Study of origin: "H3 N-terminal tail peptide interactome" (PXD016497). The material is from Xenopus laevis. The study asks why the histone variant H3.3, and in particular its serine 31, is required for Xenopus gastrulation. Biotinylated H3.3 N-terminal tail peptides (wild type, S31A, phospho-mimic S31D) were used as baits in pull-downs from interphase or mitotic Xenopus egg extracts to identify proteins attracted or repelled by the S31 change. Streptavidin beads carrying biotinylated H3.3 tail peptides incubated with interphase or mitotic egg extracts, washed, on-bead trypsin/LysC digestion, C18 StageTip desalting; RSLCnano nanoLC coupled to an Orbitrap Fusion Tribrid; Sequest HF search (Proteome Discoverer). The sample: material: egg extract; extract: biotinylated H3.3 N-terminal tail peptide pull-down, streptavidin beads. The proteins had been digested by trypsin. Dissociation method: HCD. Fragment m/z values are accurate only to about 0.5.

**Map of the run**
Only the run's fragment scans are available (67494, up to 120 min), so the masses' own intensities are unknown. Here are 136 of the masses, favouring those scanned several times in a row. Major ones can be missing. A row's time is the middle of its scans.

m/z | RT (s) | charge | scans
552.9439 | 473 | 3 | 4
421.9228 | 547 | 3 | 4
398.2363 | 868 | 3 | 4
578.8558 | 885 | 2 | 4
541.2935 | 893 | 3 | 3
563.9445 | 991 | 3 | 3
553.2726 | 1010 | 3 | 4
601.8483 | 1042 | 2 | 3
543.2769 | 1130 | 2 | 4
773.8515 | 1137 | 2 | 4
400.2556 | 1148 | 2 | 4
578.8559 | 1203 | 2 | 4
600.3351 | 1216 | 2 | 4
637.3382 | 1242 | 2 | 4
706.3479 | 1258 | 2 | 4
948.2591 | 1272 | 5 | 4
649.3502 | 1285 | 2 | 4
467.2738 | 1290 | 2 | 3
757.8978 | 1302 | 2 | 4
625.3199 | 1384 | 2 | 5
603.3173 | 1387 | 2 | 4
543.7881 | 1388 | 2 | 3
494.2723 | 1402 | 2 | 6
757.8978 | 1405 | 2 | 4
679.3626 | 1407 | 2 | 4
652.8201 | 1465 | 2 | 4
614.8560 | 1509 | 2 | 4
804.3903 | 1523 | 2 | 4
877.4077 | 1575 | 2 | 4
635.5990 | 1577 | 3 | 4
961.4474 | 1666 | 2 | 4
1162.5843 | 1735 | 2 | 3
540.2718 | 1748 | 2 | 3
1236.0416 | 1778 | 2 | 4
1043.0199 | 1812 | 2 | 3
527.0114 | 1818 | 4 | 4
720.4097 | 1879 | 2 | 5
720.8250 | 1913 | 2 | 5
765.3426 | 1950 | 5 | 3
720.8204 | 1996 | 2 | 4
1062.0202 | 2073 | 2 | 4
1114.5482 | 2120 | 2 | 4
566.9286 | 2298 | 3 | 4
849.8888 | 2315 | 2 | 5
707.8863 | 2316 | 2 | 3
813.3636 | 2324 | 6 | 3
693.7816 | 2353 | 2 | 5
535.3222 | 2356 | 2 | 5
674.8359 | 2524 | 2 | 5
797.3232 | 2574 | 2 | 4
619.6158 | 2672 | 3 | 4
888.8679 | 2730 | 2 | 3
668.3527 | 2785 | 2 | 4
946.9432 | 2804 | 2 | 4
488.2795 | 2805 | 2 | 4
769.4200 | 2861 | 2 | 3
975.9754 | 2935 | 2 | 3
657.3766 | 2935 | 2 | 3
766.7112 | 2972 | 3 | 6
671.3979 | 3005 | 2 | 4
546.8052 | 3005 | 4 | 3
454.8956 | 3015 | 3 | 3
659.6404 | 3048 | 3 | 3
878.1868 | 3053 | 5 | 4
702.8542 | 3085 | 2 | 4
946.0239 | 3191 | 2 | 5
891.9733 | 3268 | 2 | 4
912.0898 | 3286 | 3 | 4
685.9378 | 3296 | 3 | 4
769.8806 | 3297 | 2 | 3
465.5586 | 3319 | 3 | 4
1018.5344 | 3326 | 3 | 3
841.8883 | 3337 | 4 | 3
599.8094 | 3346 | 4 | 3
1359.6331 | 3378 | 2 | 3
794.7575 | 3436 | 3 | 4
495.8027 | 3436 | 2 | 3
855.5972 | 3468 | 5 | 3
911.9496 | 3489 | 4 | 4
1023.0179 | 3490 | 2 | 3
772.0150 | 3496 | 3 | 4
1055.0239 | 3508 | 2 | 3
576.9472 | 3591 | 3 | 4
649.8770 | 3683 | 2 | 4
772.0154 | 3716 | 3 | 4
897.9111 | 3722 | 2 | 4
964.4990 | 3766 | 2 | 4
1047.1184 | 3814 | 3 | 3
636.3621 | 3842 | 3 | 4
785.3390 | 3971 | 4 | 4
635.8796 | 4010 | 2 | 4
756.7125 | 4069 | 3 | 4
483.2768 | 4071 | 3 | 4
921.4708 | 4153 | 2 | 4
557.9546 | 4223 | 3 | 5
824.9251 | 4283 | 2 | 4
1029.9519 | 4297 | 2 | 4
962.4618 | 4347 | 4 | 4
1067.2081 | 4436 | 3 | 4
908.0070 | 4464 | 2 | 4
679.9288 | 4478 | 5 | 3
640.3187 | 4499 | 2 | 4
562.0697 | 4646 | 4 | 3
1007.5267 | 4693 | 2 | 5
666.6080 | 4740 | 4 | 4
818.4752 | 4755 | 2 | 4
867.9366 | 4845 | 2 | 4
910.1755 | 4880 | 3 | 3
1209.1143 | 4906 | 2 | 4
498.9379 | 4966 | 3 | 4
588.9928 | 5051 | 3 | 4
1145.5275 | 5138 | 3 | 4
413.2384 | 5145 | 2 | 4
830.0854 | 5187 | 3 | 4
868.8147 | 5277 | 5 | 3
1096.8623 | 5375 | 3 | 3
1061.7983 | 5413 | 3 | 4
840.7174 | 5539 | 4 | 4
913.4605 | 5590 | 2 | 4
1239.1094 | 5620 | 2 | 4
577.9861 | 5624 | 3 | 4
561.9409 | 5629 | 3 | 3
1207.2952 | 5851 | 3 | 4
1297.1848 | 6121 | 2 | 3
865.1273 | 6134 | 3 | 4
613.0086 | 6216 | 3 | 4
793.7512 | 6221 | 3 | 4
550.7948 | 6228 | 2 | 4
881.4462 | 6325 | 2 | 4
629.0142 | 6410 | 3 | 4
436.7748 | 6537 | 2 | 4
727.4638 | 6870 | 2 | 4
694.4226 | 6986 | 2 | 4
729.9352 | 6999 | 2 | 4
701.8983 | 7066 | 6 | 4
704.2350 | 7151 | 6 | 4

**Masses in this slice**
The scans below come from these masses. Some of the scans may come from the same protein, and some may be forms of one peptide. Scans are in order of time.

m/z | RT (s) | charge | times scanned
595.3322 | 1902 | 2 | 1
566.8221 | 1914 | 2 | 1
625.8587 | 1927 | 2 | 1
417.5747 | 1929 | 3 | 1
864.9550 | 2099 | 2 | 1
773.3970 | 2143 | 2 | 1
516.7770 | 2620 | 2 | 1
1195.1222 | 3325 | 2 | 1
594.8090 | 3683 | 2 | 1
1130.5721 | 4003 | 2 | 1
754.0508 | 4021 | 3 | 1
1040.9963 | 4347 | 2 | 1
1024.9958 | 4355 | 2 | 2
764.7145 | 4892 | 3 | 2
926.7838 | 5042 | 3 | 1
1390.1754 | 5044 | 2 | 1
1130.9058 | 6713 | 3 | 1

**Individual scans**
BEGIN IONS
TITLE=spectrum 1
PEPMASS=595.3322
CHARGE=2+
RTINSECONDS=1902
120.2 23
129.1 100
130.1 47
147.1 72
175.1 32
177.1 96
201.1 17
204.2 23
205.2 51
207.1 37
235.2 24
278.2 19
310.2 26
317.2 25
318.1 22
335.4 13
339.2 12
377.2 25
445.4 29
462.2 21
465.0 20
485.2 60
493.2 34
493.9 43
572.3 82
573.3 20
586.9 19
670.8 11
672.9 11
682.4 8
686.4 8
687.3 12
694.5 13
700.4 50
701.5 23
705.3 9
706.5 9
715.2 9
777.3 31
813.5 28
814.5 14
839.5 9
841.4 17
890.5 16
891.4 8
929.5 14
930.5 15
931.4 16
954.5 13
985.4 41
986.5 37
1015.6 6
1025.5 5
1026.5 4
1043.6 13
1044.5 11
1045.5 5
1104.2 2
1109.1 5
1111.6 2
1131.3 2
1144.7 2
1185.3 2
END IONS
Top candidate: GFGDLKSPAGLK [99%]
What each peak is: 120.2 = immonium F, 129.1 = y1-H2O, 147.1 = y1, 177.1 = a2, 205.2 = b2, 317.2 = y3, 377.2 = b4, 462.2 = a5, 465.0 = y9^2, 485.2 = y5, 493.2 = y10^2, 572.3 = y6, 573.3 = y6 iso1, 682.4 = y7-H2O, 687.3 = b7-H2O, 700.4 = y7, 701.5 = y7 iso1, 705.3 = b7, 813.5 = y8, 814.5 = y8 iso1, 930.5 = b10, 985.4 = y10, 1015.6 = a11, 1025.5 = b11-H2O, 1043.6 = b11

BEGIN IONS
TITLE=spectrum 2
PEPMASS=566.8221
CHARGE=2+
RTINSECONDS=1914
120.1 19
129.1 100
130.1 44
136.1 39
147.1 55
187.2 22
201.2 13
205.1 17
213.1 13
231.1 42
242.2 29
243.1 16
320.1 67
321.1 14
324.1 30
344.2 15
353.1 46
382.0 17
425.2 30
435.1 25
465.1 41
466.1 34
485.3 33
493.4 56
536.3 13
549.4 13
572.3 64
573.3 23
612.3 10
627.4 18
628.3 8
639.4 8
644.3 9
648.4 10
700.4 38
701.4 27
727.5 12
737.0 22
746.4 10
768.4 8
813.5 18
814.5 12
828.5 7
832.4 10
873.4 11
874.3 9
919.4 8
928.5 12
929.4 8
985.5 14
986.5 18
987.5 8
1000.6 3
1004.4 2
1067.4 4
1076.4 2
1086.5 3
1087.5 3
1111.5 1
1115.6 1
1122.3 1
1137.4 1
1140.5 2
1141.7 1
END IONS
Relative to scan 1, the neutral mass is about 57.02 Da lighter. The peaks in common include scan 1's y1, y5, y6, y7, y8, y9^2, y10 and y10^2. Shifted by that mass: scan 1's b4 to 320.1 (b3 here), b7 to 648.4 (b6 here), b10 to 873.4 (b9 here), b11 to 986.5 (b10 here).
Top candidate: FGDLKSPAGLK [99%]
What each peak is: 129.1 = y1-H2O, 147.1 = y1, 187.2 = b2-H2O, 205.1 = b2, 242.2 = y2-H2O, 320.1 = b3, 465.1 = y9^2, 485.3 = y5, 493.4 = y10^2, 572.3 = y6, 573.3 = y6 iso1, 648.4 = b6, 700.4 = y7, 813.5 = y8, 814.5 = y8 iso1, 873.4 = b9, 928.5 = y9, 929.4 = y9 iso1, 985.5 = y10, 986.5 = b10, 987.5 = b10 iso1

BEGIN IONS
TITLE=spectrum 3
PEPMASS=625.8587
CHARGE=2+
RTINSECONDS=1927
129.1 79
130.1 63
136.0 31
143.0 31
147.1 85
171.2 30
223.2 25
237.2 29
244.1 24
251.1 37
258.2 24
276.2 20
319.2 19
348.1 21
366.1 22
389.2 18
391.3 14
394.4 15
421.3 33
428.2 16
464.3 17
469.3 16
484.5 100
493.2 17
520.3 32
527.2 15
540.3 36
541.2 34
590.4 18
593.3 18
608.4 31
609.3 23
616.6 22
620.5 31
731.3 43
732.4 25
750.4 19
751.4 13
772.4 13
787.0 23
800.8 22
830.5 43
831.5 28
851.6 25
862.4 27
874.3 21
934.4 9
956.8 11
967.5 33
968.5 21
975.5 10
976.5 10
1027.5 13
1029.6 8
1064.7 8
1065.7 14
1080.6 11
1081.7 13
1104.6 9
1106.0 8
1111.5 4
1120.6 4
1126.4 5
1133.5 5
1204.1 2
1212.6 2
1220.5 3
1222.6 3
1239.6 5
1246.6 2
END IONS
Top candidate: AVLHVVQDLEK [99%]
What each peak is: 129.1 = y1-H2O, 143.0 = a2, 147.1 = y1, 171.2 = b2, 258.2 = y2-H2O, 276.2 = y2, 389.2 = y3, 421.3 = b4, 484.5 = y8^2, 520.3 = b5, 590.4 = y10^2, 731.3 = y6, 732.4 = y6 iso1, 830.5 = y7, 831.5 = y7 iso1, 862.4 = b8, 967.5 = y8, 968.5 = y8 iso1, 975.5 = b9, 1080.6 = y9, 1104.6 = b10

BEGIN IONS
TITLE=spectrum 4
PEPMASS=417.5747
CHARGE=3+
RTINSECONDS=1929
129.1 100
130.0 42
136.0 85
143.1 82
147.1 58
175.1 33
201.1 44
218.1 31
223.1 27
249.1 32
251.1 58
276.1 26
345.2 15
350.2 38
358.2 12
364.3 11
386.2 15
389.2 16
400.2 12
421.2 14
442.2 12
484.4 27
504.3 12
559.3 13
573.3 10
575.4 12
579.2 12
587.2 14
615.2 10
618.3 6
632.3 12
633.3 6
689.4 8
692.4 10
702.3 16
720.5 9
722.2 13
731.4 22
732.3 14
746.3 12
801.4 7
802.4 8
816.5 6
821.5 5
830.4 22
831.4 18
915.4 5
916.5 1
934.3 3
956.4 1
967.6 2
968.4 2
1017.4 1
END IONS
Same neutral mass as scan 3, at another charge and at about the same time. The peaks in common include that scan's b4, y1, y2, y3, y6, y7, y8 and y8^2.
Top candidate: AVLHVVQDLEK [99%]
What each peak is: 129.1 = y1-H2O, 143.1 = a2, 147.1 = y1, 276.1 = y2, 389.2 = y3, 421.2 = b4, 484.4 = y8^2, 504.3 = y4, 632.3 = y5, 633.3 = y5 iso1, 731.4 = y6, 732.3 = y6 iso1, 830.4 = y7, 967.6 = y8

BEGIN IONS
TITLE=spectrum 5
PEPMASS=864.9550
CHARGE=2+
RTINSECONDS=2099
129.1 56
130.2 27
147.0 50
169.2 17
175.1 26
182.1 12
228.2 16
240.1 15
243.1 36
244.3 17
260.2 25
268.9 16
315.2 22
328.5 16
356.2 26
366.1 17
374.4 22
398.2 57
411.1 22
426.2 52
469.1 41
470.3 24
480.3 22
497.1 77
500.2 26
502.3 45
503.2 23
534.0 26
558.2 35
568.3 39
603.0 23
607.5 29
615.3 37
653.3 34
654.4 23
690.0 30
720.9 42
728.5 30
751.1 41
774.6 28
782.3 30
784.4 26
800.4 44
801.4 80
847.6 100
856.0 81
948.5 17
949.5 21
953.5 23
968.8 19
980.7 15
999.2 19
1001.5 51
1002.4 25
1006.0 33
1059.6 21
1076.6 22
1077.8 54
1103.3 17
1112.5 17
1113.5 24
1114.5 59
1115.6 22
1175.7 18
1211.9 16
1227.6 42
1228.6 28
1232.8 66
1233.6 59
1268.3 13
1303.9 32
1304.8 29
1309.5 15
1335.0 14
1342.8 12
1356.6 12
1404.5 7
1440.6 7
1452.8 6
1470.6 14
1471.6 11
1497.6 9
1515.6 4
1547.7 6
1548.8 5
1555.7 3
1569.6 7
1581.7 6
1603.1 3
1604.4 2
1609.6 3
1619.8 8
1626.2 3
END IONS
Top candidate: SSNHAGVQGYIIQNIK [99%]
What each peak is: 129.1 = y1-H2O, 147.0 = y1 or a2, 175.1 = b2, 260.2 = y2, 356.2 = y3-H2O, 426.2 = b4, 469.1 = a5, 480.3 = b5-NH3, 497.1 = b5, 502.3 = y4, 615.3 = y5, 653.3 = b7, 720.9 = y13^2, 728.5 = y6, 856.0 = p-H2O^2, 948.5 = y8, 1001.5 = b10, 1002.4 = b10 iso1, 1059.6 = y9-NH3, 1076.6 = y9, 1114.5 = b11, 1115.6 = b11 iso1, 1175.7 = y10, 1227.6 = b12, 1228.6 = b12 iso1, 1232.8 = y11, 1233.6 = y11 iso1, 1303.9 = y12, 1304.8 = y12 iso1, 1452.8 = b14-NH3

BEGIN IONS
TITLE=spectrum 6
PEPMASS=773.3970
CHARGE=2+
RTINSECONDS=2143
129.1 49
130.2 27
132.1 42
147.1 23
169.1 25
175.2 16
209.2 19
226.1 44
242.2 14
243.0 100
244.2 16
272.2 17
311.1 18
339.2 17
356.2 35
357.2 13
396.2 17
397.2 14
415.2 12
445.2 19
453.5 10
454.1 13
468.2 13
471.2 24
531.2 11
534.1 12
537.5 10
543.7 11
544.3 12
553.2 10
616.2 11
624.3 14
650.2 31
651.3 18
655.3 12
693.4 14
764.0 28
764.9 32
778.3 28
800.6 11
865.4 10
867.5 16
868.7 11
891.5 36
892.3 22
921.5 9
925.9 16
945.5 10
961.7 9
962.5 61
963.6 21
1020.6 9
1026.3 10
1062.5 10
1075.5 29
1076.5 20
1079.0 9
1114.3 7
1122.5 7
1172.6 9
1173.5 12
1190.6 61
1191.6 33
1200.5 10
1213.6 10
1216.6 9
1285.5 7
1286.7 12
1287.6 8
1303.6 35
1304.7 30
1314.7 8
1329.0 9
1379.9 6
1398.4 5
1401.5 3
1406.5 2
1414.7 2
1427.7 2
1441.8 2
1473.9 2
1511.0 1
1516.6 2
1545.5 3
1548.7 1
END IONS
Top candidate: NQIDIALQTNSNSK [99%]
What each peak is: 129.1 = y1-H2O, 147.1 = y1, 226.1 = b2-NH3, 243.0 = b2, 339.2 = b3-NH3, 356.2 = b3, 454.1 = b4-NH3, 471.2 = b4, 531.2 = y5-H2O, 650.2 = y6, 651.3 = y6 iso1, 655.3 = b6, 778.3 = y7, 891.5 = y8, 892.3 = y8 iso1, 962.5 = y9, 963.6 = y9 iso1, 1075.5 = y10, 1076.5 = y10 iso1, 1172.6 = y11-H2O, 1173.5 = y11-NH3, 1190.6 = y11, 1191.6 = y11 iso1, 1285.5 = y12-H2O, 1286.7 = y12-NH3, 1287.6 = y12-NH3 iso1, 1303.6 = y12, 1304.7 = y12 iso1, 1414.7 = y13-NH3

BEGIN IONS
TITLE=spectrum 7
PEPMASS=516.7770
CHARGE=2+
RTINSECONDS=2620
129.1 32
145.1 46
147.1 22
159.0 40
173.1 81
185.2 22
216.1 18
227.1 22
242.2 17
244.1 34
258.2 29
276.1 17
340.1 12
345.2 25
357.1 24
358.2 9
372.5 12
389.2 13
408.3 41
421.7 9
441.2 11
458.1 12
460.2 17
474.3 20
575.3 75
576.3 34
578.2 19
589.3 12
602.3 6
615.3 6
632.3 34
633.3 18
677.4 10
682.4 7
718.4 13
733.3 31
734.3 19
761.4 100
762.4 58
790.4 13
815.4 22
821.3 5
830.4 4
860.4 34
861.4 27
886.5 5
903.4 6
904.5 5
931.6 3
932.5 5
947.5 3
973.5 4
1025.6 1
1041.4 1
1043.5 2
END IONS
Top candidate: TAVWTELGR [95%]
What each peak is: 145.1 = a2, 159.0 = immonium W, 173.1 = b2, 244.1 = a3, 345.2 = y3, 421.7 = y7-H2O^2, 458.1 = b4, 474.3 = y4, 575.3 = y5, 576.3 = y5 iso1, 761.4 = y6, 762.4 = y6 iso1, 830.4 = a8, 860.4 = y7, 931.6 = y8

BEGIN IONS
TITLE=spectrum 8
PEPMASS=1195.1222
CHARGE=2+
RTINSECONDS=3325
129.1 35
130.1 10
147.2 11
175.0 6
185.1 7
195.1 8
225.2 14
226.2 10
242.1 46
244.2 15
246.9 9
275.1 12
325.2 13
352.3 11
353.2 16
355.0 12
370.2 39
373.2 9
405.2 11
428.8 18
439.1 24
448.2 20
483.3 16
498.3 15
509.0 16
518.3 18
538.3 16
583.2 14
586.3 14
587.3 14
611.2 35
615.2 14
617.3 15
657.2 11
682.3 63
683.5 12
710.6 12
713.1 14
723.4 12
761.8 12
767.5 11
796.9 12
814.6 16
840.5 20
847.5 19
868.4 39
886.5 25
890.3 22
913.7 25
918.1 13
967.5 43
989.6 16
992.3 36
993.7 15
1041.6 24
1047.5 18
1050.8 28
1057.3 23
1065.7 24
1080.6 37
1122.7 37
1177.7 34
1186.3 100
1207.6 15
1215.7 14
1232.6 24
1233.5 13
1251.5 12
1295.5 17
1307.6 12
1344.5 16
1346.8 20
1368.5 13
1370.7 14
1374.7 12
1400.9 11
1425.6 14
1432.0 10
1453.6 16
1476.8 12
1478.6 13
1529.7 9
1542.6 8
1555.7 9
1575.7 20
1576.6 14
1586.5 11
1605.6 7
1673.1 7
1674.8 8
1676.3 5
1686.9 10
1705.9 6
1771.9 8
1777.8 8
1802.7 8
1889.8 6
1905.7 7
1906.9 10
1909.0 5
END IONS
Top candidate: KLQIQCVVEDDKVGTDVLEEK via the M+1 peak [99%]
What each peak is: 129.1 = y1-H2O, 147.2 = y1, 225.2 = b2-NH3, 242.1 = b2, 353.2 = b3-NH3, 370.2 = b3, 405.2 = y3, 483.3 = b4, 518.3 = y4, 611.2 = b5, 617.3 = y5, 886.5 = b16^2, 890.3 = y8, 989.6 = y9, 1041.6 = b9, 1232.6 = y11, 1233.5 = y11 iso1, 1555.7 = b14, 1575.7 = y14, 1576.6 = y14 iso1, 1674.8 = y15, 1771.9 = b16, 1777.8 = y16, 1905.7 = y17

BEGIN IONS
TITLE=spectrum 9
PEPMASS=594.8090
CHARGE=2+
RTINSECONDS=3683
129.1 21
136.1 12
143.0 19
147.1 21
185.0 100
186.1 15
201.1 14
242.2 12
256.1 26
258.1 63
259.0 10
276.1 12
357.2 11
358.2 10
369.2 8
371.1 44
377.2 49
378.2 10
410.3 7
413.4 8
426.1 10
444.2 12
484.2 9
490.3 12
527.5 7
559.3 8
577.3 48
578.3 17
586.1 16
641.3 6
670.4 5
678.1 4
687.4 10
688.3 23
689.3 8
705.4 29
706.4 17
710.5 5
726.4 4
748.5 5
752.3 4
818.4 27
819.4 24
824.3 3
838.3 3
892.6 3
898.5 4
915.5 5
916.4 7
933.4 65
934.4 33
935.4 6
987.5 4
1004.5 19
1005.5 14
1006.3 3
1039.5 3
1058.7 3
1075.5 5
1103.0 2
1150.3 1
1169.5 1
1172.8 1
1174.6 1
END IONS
Top candidate: [Acetyl]-AAADLQSITEK [99%]
What each peak is: 129.1 = y1-H2O, 147.1 = y1, 185.0 = b2, 256.1 = b3, 258.1 = y2-H2O, 276.1 = y2, 371.1 = b4, 377.2 = y3, 378.2 = y3 iso1, 484.2 = b5, 490.3 = y4, 559.3 = y5-H2O, 577.3 = y5, 578.3 = y5 iso1, 687.4 = y6-H2O, 688.3 = y6-NH3, 689.3 = y6-NH3 iso1, 705.4 = y6, 706.4 = y6 iso1, 818.4 = y7, 915.5 = y8-H2O, 916.4 = y8-NH3, 933.4 = y8, 934.4 = y8 iso1, 987.5 = y9-NH3, 1004.5 = y9, 1005.5 = y9 iso1, 1075.5 = y10

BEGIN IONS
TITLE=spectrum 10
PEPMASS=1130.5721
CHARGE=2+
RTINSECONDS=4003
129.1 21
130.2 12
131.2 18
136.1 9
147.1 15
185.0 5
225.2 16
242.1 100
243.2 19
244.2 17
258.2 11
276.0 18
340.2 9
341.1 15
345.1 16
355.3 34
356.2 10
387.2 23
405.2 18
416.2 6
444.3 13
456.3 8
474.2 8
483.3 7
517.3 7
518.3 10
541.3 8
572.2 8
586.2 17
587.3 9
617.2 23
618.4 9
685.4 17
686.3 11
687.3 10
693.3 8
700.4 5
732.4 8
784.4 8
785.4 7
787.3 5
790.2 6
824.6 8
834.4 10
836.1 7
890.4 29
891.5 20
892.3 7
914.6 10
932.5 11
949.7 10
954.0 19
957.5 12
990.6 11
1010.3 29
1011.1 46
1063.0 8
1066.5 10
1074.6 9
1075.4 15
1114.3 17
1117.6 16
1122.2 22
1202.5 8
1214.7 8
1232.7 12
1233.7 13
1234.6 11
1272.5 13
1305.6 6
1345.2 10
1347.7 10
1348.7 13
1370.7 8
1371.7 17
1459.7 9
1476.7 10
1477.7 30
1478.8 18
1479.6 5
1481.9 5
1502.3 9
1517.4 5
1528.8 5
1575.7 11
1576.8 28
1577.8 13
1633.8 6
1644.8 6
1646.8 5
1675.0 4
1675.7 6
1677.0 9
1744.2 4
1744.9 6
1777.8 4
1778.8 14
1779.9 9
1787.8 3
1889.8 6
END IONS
Top candidate: LQIQCVVEDDKVGTDVLEEK [99%]
What each peak is: 129.1 = y1-H2O, 147.1 = y1, 225.2 = b2-NH3, 242.1 = b2, 258.2 = y2-H2O, 276.0 = y2, 355.3 = b3, 356.2 = b3 iso1, 387.2 = y3-H2O, 405.2 = y3, 483.3 = b4, 518.3 = y4, 586.2 = b5, 617.2 = y5, 618.4 = y5 iso1, 685.4 = b6, 732.4 = y6, 784.4 = b7, 890.4 = y8, 891.5 = y8 iso1, 1117.6 = y10, 1232.7 = y11, 1347.7 = y12, 1370.7 = b12, 1476.7 = y13, 1528.8 = b14, 1575.7 = y14, 1777.8 = y16

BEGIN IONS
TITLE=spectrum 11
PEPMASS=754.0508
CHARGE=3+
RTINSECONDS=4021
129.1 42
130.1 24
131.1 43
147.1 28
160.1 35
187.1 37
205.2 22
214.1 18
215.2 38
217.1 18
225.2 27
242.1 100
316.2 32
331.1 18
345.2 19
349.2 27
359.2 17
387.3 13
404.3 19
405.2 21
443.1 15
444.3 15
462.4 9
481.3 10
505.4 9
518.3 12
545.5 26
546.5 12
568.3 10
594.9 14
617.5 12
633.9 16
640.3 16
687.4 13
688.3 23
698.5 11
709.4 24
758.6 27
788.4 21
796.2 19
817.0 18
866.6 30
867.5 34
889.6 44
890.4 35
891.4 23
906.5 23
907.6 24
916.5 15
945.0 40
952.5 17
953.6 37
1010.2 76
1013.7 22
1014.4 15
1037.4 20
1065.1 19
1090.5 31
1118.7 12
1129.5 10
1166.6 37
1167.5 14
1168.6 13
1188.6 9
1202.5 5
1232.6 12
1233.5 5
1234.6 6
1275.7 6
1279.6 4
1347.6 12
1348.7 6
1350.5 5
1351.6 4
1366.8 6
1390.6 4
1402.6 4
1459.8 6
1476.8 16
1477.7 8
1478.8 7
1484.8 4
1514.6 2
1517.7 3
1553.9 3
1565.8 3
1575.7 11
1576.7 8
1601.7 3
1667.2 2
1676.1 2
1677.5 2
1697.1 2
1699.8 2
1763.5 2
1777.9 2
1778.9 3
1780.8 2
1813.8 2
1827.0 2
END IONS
The same neutral mass as scan 10, at another charge and at about the same time. The peaks in common include that scan's y1, y3, y4, y11, y12, y13, y14 and y16.
Top candidate: LQIQCVVEDDKVGTDVLEEK [99%]
What each peak is: 129.1 = y1-H2O, 147.1 = y1, 214.1 = a2, 225.2 = b2-NH3, 242.1 = b2, 387.3 = y3-H2O, 405.2 = y3, 518.3 = y4, 568.3 = b5-H2O, 788.4 = y14^2, 889.6 = y16^2, 953.6 = y17^2, 1010.2 = y18^2, 1065.1 = y19-H2O^2, 1232.6 = y11, 1233.5 = y11 iso1, 1347.6 = y12, 1348.7 = y12 iso1, 1459.8 = y13-NH3, 1476.8 = y13, 1477.7 = y13 iso1, 1575.7 = y14, 1576.7 = y14 iso1, 1777.9 = y16

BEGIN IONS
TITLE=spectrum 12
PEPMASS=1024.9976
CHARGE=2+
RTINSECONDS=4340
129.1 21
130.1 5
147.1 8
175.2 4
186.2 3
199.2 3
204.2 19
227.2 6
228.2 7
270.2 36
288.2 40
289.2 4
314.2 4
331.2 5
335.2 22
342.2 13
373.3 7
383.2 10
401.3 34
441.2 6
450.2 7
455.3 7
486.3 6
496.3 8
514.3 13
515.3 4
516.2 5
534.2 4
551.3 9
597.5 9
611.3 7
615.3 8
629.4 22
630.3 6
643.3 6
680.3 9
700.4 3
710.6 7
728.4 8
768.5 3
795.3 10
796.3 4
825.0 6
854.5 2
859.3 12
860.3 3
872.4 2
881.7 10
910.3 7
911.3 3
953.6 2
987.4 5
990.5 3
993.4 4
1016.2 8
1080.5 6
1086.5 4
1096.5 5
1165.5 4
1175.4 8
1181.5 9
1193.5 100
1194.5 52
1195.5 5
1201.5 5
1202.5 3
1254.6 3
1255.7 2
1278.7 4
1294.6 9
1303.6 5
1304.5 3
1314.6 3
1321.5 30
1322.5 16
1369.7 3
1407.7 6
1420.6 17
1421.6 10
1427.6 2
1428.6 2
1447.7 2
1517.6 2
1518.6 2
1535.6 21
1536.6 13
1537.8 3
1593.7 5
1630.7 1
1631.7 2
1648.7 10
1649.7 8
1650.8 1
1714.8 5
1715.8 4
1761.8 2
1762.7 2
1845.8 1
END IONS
Top candidate: SSILLDVKPWDDETDMGK [99%]
What each peak is: 129.1 = y1-H2O, 147.1 = y1, 175.2 = b2, 204.2 = y2, 270.2 = b3-H2O, 288.2 = b3, 335.2 = y3, 373.3 = a4, 383.2 = b4-H2O, 401.3 = b4, 450.2 = y4, 486.3 = a5, 496.3 = b5-H2O, 514.3 = b5, 515.3 = b5 iso1, 534.2 = y5-NH3, 551.3 = y5, 597.5 = y10^2, 611.3 = b6-H2O, 629.4 = b6, 630.3 = b6 iso1, 680.3 = y6, 700.4 = a7, 728.4 = b7, 768.5 = y13^2, 795.3 = y7, 796.3 = y7 iso1, 825.0 = y14^2, 881.7 = y15^2, 910.3 = y8, 911.3 = y8 iso1, 953.6 = b9, 1016.2 = p-H2O^2, 1096.5 = y9, 1175.4 = y10-H2O, 1193.5 = y10, 1194.5 = y10 iso1, 1254.6 = b11, 1255.7 = b11 iso1, 1303.6 = y11-H2O, 1321.5 = y11, 1322.5 = y11 iso1, 1369.7 = b12, 1420.6 = y12, 1421.6 = y12 iso1, 1517.6 = y13-H2O, 1535.6 = y13, 1536.6 = y13 iso1, 1630.7 = y14-H2O, 1631.7 = y14-NH3, 1648.7 = y14, 1649.7 = y14 iso1, 1714.8 = b15, 1715.8 = b15 iso1, 1761.8 = y15, 1762.7 = y15 iso1, 1845.8 = b16

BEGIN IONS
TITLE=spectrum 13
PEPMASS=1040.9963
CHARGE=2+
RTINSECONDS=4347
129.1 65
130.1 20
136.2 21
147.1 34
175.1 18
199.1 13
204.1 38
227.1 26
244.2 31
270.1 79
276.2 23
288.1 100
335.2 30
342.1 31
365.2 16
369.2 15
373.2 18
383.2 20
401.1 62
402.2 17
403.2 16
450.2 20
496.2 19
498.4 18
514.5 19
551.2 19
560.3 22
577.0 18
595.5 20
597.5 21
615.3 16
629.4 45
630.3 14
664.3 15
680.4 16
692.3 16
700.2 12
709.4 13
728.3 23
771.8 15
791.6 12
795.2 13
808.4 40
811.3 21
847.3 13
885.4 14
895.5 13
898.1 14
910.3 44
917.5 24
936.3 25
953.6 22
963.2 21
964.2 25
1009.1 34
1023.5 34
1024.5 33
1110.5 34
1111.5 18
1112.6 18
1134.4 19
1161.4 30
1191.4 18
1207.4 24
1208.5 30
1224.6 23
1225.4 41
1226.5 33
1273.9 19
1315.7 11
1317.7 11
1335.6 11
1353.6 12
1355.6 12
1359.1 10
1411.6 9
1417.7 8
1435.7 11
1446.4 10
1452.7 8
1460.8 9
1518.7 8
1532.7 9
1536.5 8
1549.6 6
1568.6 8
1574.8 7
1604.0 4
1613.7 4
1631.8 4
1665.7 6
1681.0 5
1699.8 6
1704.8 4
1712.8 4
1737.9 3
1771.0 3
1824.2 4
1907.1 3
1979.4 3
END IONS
Relative to scan 12, this peptide measures about 32.00 Da heavier. The peaks in common include that scan's b9, y1, y2, y3, y4, y5, y7 and y8. Moved by the same mass: scan 12's y10 to 1225.4, y11 to 1353.6, y12 to 1452.7.
Top candidate: SSILLDVKPW[Dioxidation]DDETDMGK [90%]
What each peak is: 129.1 = y1-H2O, 147.1 = y1, 175.1 = b2, 204.1 = y2, 270.1 = b3-H2O, 288.1 = b3, 335.2 = y3, 373.2 = a4, 383.2 = b4-H2O, 401.1 = b4, 402.2 = b4 iso1, 450.2 = y4, 514.5 = b5, 551.2 = y5, 629.4 = b6, 630.3 = b6 iso1, 728.3 = b7, 795.2 = y7, 910.3 = y8, 953.6 = b9, 1225.4 = y10, 1226.5 = y10 iso1, 1353.6 = y11, 1435.7 = y12-NH3, 1452.7 = y12, 1549.6 = y13-H2O, 1613.7 = b14-H2O, 1631.8 = b14, 1907.1 = y16

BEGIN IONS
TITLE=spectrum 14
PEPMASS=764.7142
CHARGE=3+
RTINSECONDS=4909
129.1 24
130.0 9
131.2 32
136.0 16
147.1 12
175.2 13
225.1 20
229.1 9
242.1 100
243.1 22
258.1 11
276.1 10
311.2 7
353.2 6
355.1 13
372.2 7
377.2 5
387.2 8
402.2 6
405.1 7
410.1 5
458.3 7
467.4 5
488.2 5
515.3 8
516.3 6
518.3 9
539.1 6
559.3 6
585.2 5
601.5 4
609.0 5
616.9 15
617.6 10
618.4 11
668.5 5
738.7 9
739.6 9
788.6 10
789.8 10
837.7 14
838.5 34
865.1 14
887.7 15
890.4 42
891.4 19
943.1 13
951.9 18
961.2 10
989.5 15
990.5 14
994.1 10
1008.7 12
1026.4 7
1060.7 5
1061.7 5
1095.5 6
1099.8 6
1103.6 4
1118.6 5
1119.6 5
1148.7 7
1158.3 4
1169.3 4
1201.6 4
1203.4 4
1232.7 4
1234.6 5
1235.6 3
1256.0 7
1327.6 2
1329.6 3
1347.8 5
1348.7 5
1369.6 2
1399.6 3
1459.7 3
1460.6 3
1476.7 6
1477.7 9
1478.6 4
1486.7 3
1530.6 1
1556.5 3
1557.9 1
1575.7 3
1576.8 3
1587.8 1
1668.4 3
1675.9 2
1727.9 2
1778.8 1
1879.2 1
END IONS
Relative to scan 11, the neutral mass is about 31.99 Da heavier. Shared peaks include that scan's b2, y1, y3, y4, y11, y13, y14 and y14^2.
Top candidate: LQIQC[Dioxidation]VVEDDKVGTDVLEEK [85%]
What each peak is: 129.1 = y1-H2O, 147.1 = y1, 225.1 = b2-NH3, 242.1 = b2, 258.1 = y2-H2O, 276.1 = y2, 355.1 = b3, 387.2 = y3-H2O, 405.1 = y3, 518.3 = y4, 559.3 = y10^2, 616.9 = y11^2, 618.4 = b5, 738.7 = y13^2, 788.6 = y14^2, 887.7 = b16^2, 890.4 = y8, 891.4 = y8 iso1, 989.5 = y9, 1008.7 = b18^2, 1232.7 = y11, 1329.6 = y12-H2O, 1459.7 = b13, 1460.6 = b13 iso1, 1476.7 = y13, 1575.7 = y14, 1576.8 = y14 iso1, 1675.9 = b15

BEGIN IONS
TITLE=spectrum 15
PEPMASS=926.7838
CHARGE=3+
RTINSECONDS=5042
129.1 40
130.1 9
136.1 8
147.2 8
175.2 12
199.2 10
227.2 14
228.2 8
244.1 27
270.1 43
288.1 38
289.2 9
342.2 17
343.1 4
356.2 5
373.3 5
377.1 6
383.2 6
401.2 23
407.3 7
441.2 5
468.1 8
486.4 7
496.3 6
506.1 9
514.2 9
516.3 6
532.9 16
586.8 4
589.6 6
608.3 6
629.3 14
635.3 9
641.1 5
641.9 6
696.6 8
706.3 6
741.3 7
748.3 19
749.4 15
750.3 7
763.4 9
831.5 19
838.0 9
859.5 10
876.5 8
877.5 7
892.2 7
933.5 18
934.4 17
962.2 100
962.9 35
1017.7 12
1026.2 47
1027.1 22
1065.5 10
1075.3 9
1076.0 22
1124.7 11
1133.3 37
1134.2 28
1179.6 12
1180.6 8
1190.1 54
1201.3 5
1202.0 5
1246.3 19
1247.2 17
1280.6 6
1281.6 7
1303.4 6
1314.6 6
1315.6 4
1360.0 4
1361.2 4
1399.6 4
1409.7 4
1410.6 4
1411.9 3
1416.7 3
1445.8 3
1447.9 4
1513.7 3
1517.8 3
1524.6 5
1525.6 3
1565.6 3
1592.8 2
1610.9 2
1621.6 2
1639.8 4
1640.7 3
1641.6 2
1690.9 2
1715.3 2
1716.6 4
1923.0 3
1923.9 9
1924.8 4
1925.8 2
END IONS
Relative to scan 12, this peptide measures about 729.35 Da heavier. Shared peaks include that scan's b3, b4, b5 and b6. Shifted by that mass: scan 12's y1 to 876.5 (y7 here), y2 to 933.5 (y8 here), y4 to 1179.6 (y10 here), y5 to 1280.6 (y11 here), y6 to 1409.7 (y12 here).
Top candidate: SSILLDVKPWDDETDMGKLEECVR [99%]
What each peak is: 175.2 = y1, 270.1 = b3-H2O, 288.1 = b3, 373.3 = a4, 377.1 = y3, 383.2 = b4-H2O, 401.2 = b4, 496.3 = b5-H2O, 506.1 = y4, 514.2 = b5, 532.9 = y9^2, 629.3 = b6, 635.3 = y5, 748.3 = y6, 859.5 = y7-NH3, 876.5 = y7, 933.5 = y8, 962.2 = y16^2, 1026.2 = y17^2, 1075.3 = y18^2, 1133.3 = y19^2, 1179.6 = y10, 1246.3 = y21^2, 1280.6 = y11, 1409.7 = y12, 1410.6 = y12 iso1, 1524.6 = y13, 1525.6 = y13 iso1, 1621.6 = y14-H2O, 1639.8 = y14, 1640.7 = y14 iso1

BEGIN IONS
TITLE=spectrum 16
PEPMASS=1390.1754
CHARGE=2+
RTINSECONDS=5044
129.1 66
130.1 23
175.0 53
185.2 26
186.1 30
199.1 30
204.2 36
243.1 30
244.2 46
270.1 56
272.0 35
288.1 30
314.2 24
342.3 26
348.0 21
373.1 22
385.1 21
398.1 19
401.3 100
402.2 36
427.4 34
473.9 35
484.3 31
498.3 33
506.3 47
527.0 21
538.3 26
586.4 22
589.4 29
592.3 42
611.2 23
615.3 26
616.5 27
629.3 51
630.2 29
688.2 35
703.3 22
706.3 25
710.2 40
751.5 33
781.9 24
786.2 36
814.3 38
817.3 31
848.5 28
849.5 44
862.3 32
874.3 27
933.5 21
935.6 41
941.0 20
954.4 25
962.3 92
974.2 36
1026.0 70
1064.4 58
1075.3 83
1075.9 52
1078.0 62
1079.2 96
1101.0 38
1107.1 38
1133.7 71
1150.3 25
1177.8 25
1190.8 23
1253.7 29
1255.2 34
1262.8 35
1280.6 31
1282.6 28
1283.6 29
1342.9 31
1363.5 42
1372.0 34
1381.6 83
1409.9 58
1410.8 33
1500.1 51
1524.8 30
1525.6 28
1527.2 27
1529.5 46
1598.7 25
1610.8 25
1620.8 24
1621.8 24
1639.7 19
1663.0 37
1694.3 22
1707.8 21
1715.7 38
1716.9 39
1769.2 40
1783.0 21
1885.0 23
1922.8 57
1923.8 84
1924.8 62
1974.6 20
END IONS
Top candidate: SSILLDVKPWDDETDMGKLEECVR via the M+1 peak [99%]
What each peak is: 175.0 = y1 or b2, 270.1 = b3-H2O, 288.1 = b3, 373.1 = a4, 401.3 = b4, 402.2 = b4 iso1, 506.3 = y4, 611.2 = b6-H2O, 629.3 = b6, 933.5 = y8, 935.6 = b9-H2O, 962.3 = y16^2, 1026.0 = y17^2, 1064.4 = y9, 1280.6 = y11, 1409.9 = y12, 1410.8 = y12 iso1, 1524.8 = y13, 1639.7 = y14, 1885.0 = b17-H2O, 1922.8 = y16

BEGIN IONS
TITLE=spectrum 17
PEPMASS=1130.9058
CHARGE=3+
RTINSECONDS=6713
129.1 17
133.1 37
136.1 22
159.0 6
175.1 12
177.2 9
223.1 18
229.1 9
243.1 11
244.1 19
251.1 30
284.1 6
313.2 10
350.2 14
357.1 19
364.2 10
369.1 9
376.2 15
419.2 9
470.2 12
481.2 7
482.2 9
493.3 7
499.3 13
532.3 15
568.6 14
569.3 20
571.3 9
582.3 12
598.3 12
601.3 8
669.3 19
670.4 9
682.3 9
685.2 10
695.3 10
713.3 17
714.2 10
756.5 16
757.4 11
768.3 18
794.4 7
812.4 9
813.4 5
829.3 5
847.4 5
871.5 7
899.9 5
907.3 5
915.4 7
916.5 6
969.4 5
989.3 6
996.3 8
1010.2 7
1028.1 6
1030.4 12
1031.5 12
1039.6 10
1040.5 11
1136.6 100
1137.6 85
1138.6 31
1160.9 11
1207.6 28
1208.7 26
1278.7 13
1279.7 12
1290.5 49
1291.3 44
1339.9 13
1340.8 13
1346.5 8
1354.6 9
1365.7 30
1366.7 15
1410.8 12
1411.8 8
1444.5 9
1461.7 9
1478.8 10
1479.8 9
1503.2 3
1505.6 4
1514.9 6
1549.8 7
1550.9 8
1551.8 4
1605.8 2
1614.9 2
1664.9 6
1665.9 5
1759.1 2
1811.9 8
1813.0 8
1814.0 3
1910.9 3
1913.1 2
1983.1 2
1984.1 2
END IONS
Top candidate: SYIEGYVPSQADVAVFDALSAAPPADLFHALR [99%]
What each peak is: 136.1 = immonium Y, 175.1 = y1, 223.1 = a2, 251.1 = b2, 357.1 = b6^2, 364.2 = b3, 493.3 = b4, 532.3 = b5-H2O, 695.3 = b6-H2O, 713.3 = b6, 714.2 = b6 iso1, 756.5 = y6, 794.4 = b7-H2O, 812.4 = b7, 813.4 = b7 iso1, 871.5 = y7, 1039.6 = y9, 1136.6 = y10, 1137.6 = y10 iso1, 1207.6 = y11, 1208.7 = y11 iso1, 1278.7 = y12, 1279.7 = y12 iso1, 1290.5 = y25^2, 1339.9 = y26^2, 1365.7 = y13, 1366.7 = y13 iso1, 1461.7 = y14-NH3, 1478.8 = y14, 1479.8 = y14 iso1, 1549.8 = y15, 1550.9 = y15 iso1, 1664.9 = y16, 1665.9 = y16 iso1, 1811.9 = y17, 1813.0 = y17 iso1, 1910.9 = y18

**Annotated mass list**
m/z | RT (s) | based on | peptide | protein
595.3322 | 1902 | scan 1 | GFGDLKSPAGLK | eef1b
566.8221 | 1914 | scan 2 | FGDLKSPAGLK | eef1b
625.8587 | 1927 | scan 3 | AVLHVVQDLEK | glmn.L
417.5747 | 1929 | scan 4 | AVLHVVQDLEK | glmn.L
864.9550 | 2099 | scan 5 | SSNHAGVQGYIIQNIK | glmn.L
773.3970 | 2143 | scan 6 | NQIDIALQTNSNSK | glmn.L
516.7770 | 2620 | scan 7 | TAVWTELGR | glmn.L
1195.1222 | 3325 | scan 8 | KLQIQCVVEDDKVGTDVLEEK via the M+1 peak | eef1b
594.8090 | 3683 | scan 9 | [Acetyl]-AAADLQSITEK | glmn.L
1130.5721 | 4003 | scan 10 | LQIQCVVEDDKVGTDVLEEK | eef1b
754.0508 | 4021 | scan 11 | LQIQCVVEDDKVGTDVLEEK | eef1b
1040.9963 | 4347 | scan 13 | SSILLDVKPW[Dioxidation]DDETDMGK | eef1b
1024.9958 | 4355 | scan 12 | SSILLDVKPWDDETDMGK | eef1b
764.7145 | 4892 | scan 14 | LQIQC[Dioxidation]VVEDDKVGTDVLEEK | eef1b
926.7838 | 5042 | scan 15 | SSILLDVKPWDDETDMGKLEECVR | a variant or close relative of eef1b
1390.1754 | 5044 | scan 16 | SSILLDVKPWDDETDMGKLEECVR via the M+1 peak | a variant or close relative of eef1b
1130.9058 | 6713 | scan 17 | SYIEGYVPSQADVAVFDALSAAPPADLFHALR | eef1b

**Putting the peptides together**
- Scans 1, 2, 8, 10, 11, 12, 13, 14, 15, 16 and 17: 7 peptides of Elongation factor 1-beta (eef1b, P30151) or of its close relatives.
- Scans 3, 4, 5, 6, 7 and 9: 5 peptides of Glomulin, FKBP associated protein L homeolog (glmn.L, Q6PCE9). These scans cover residues 2-12, 362-372, 412-441 and 495-503 of its 600 residues.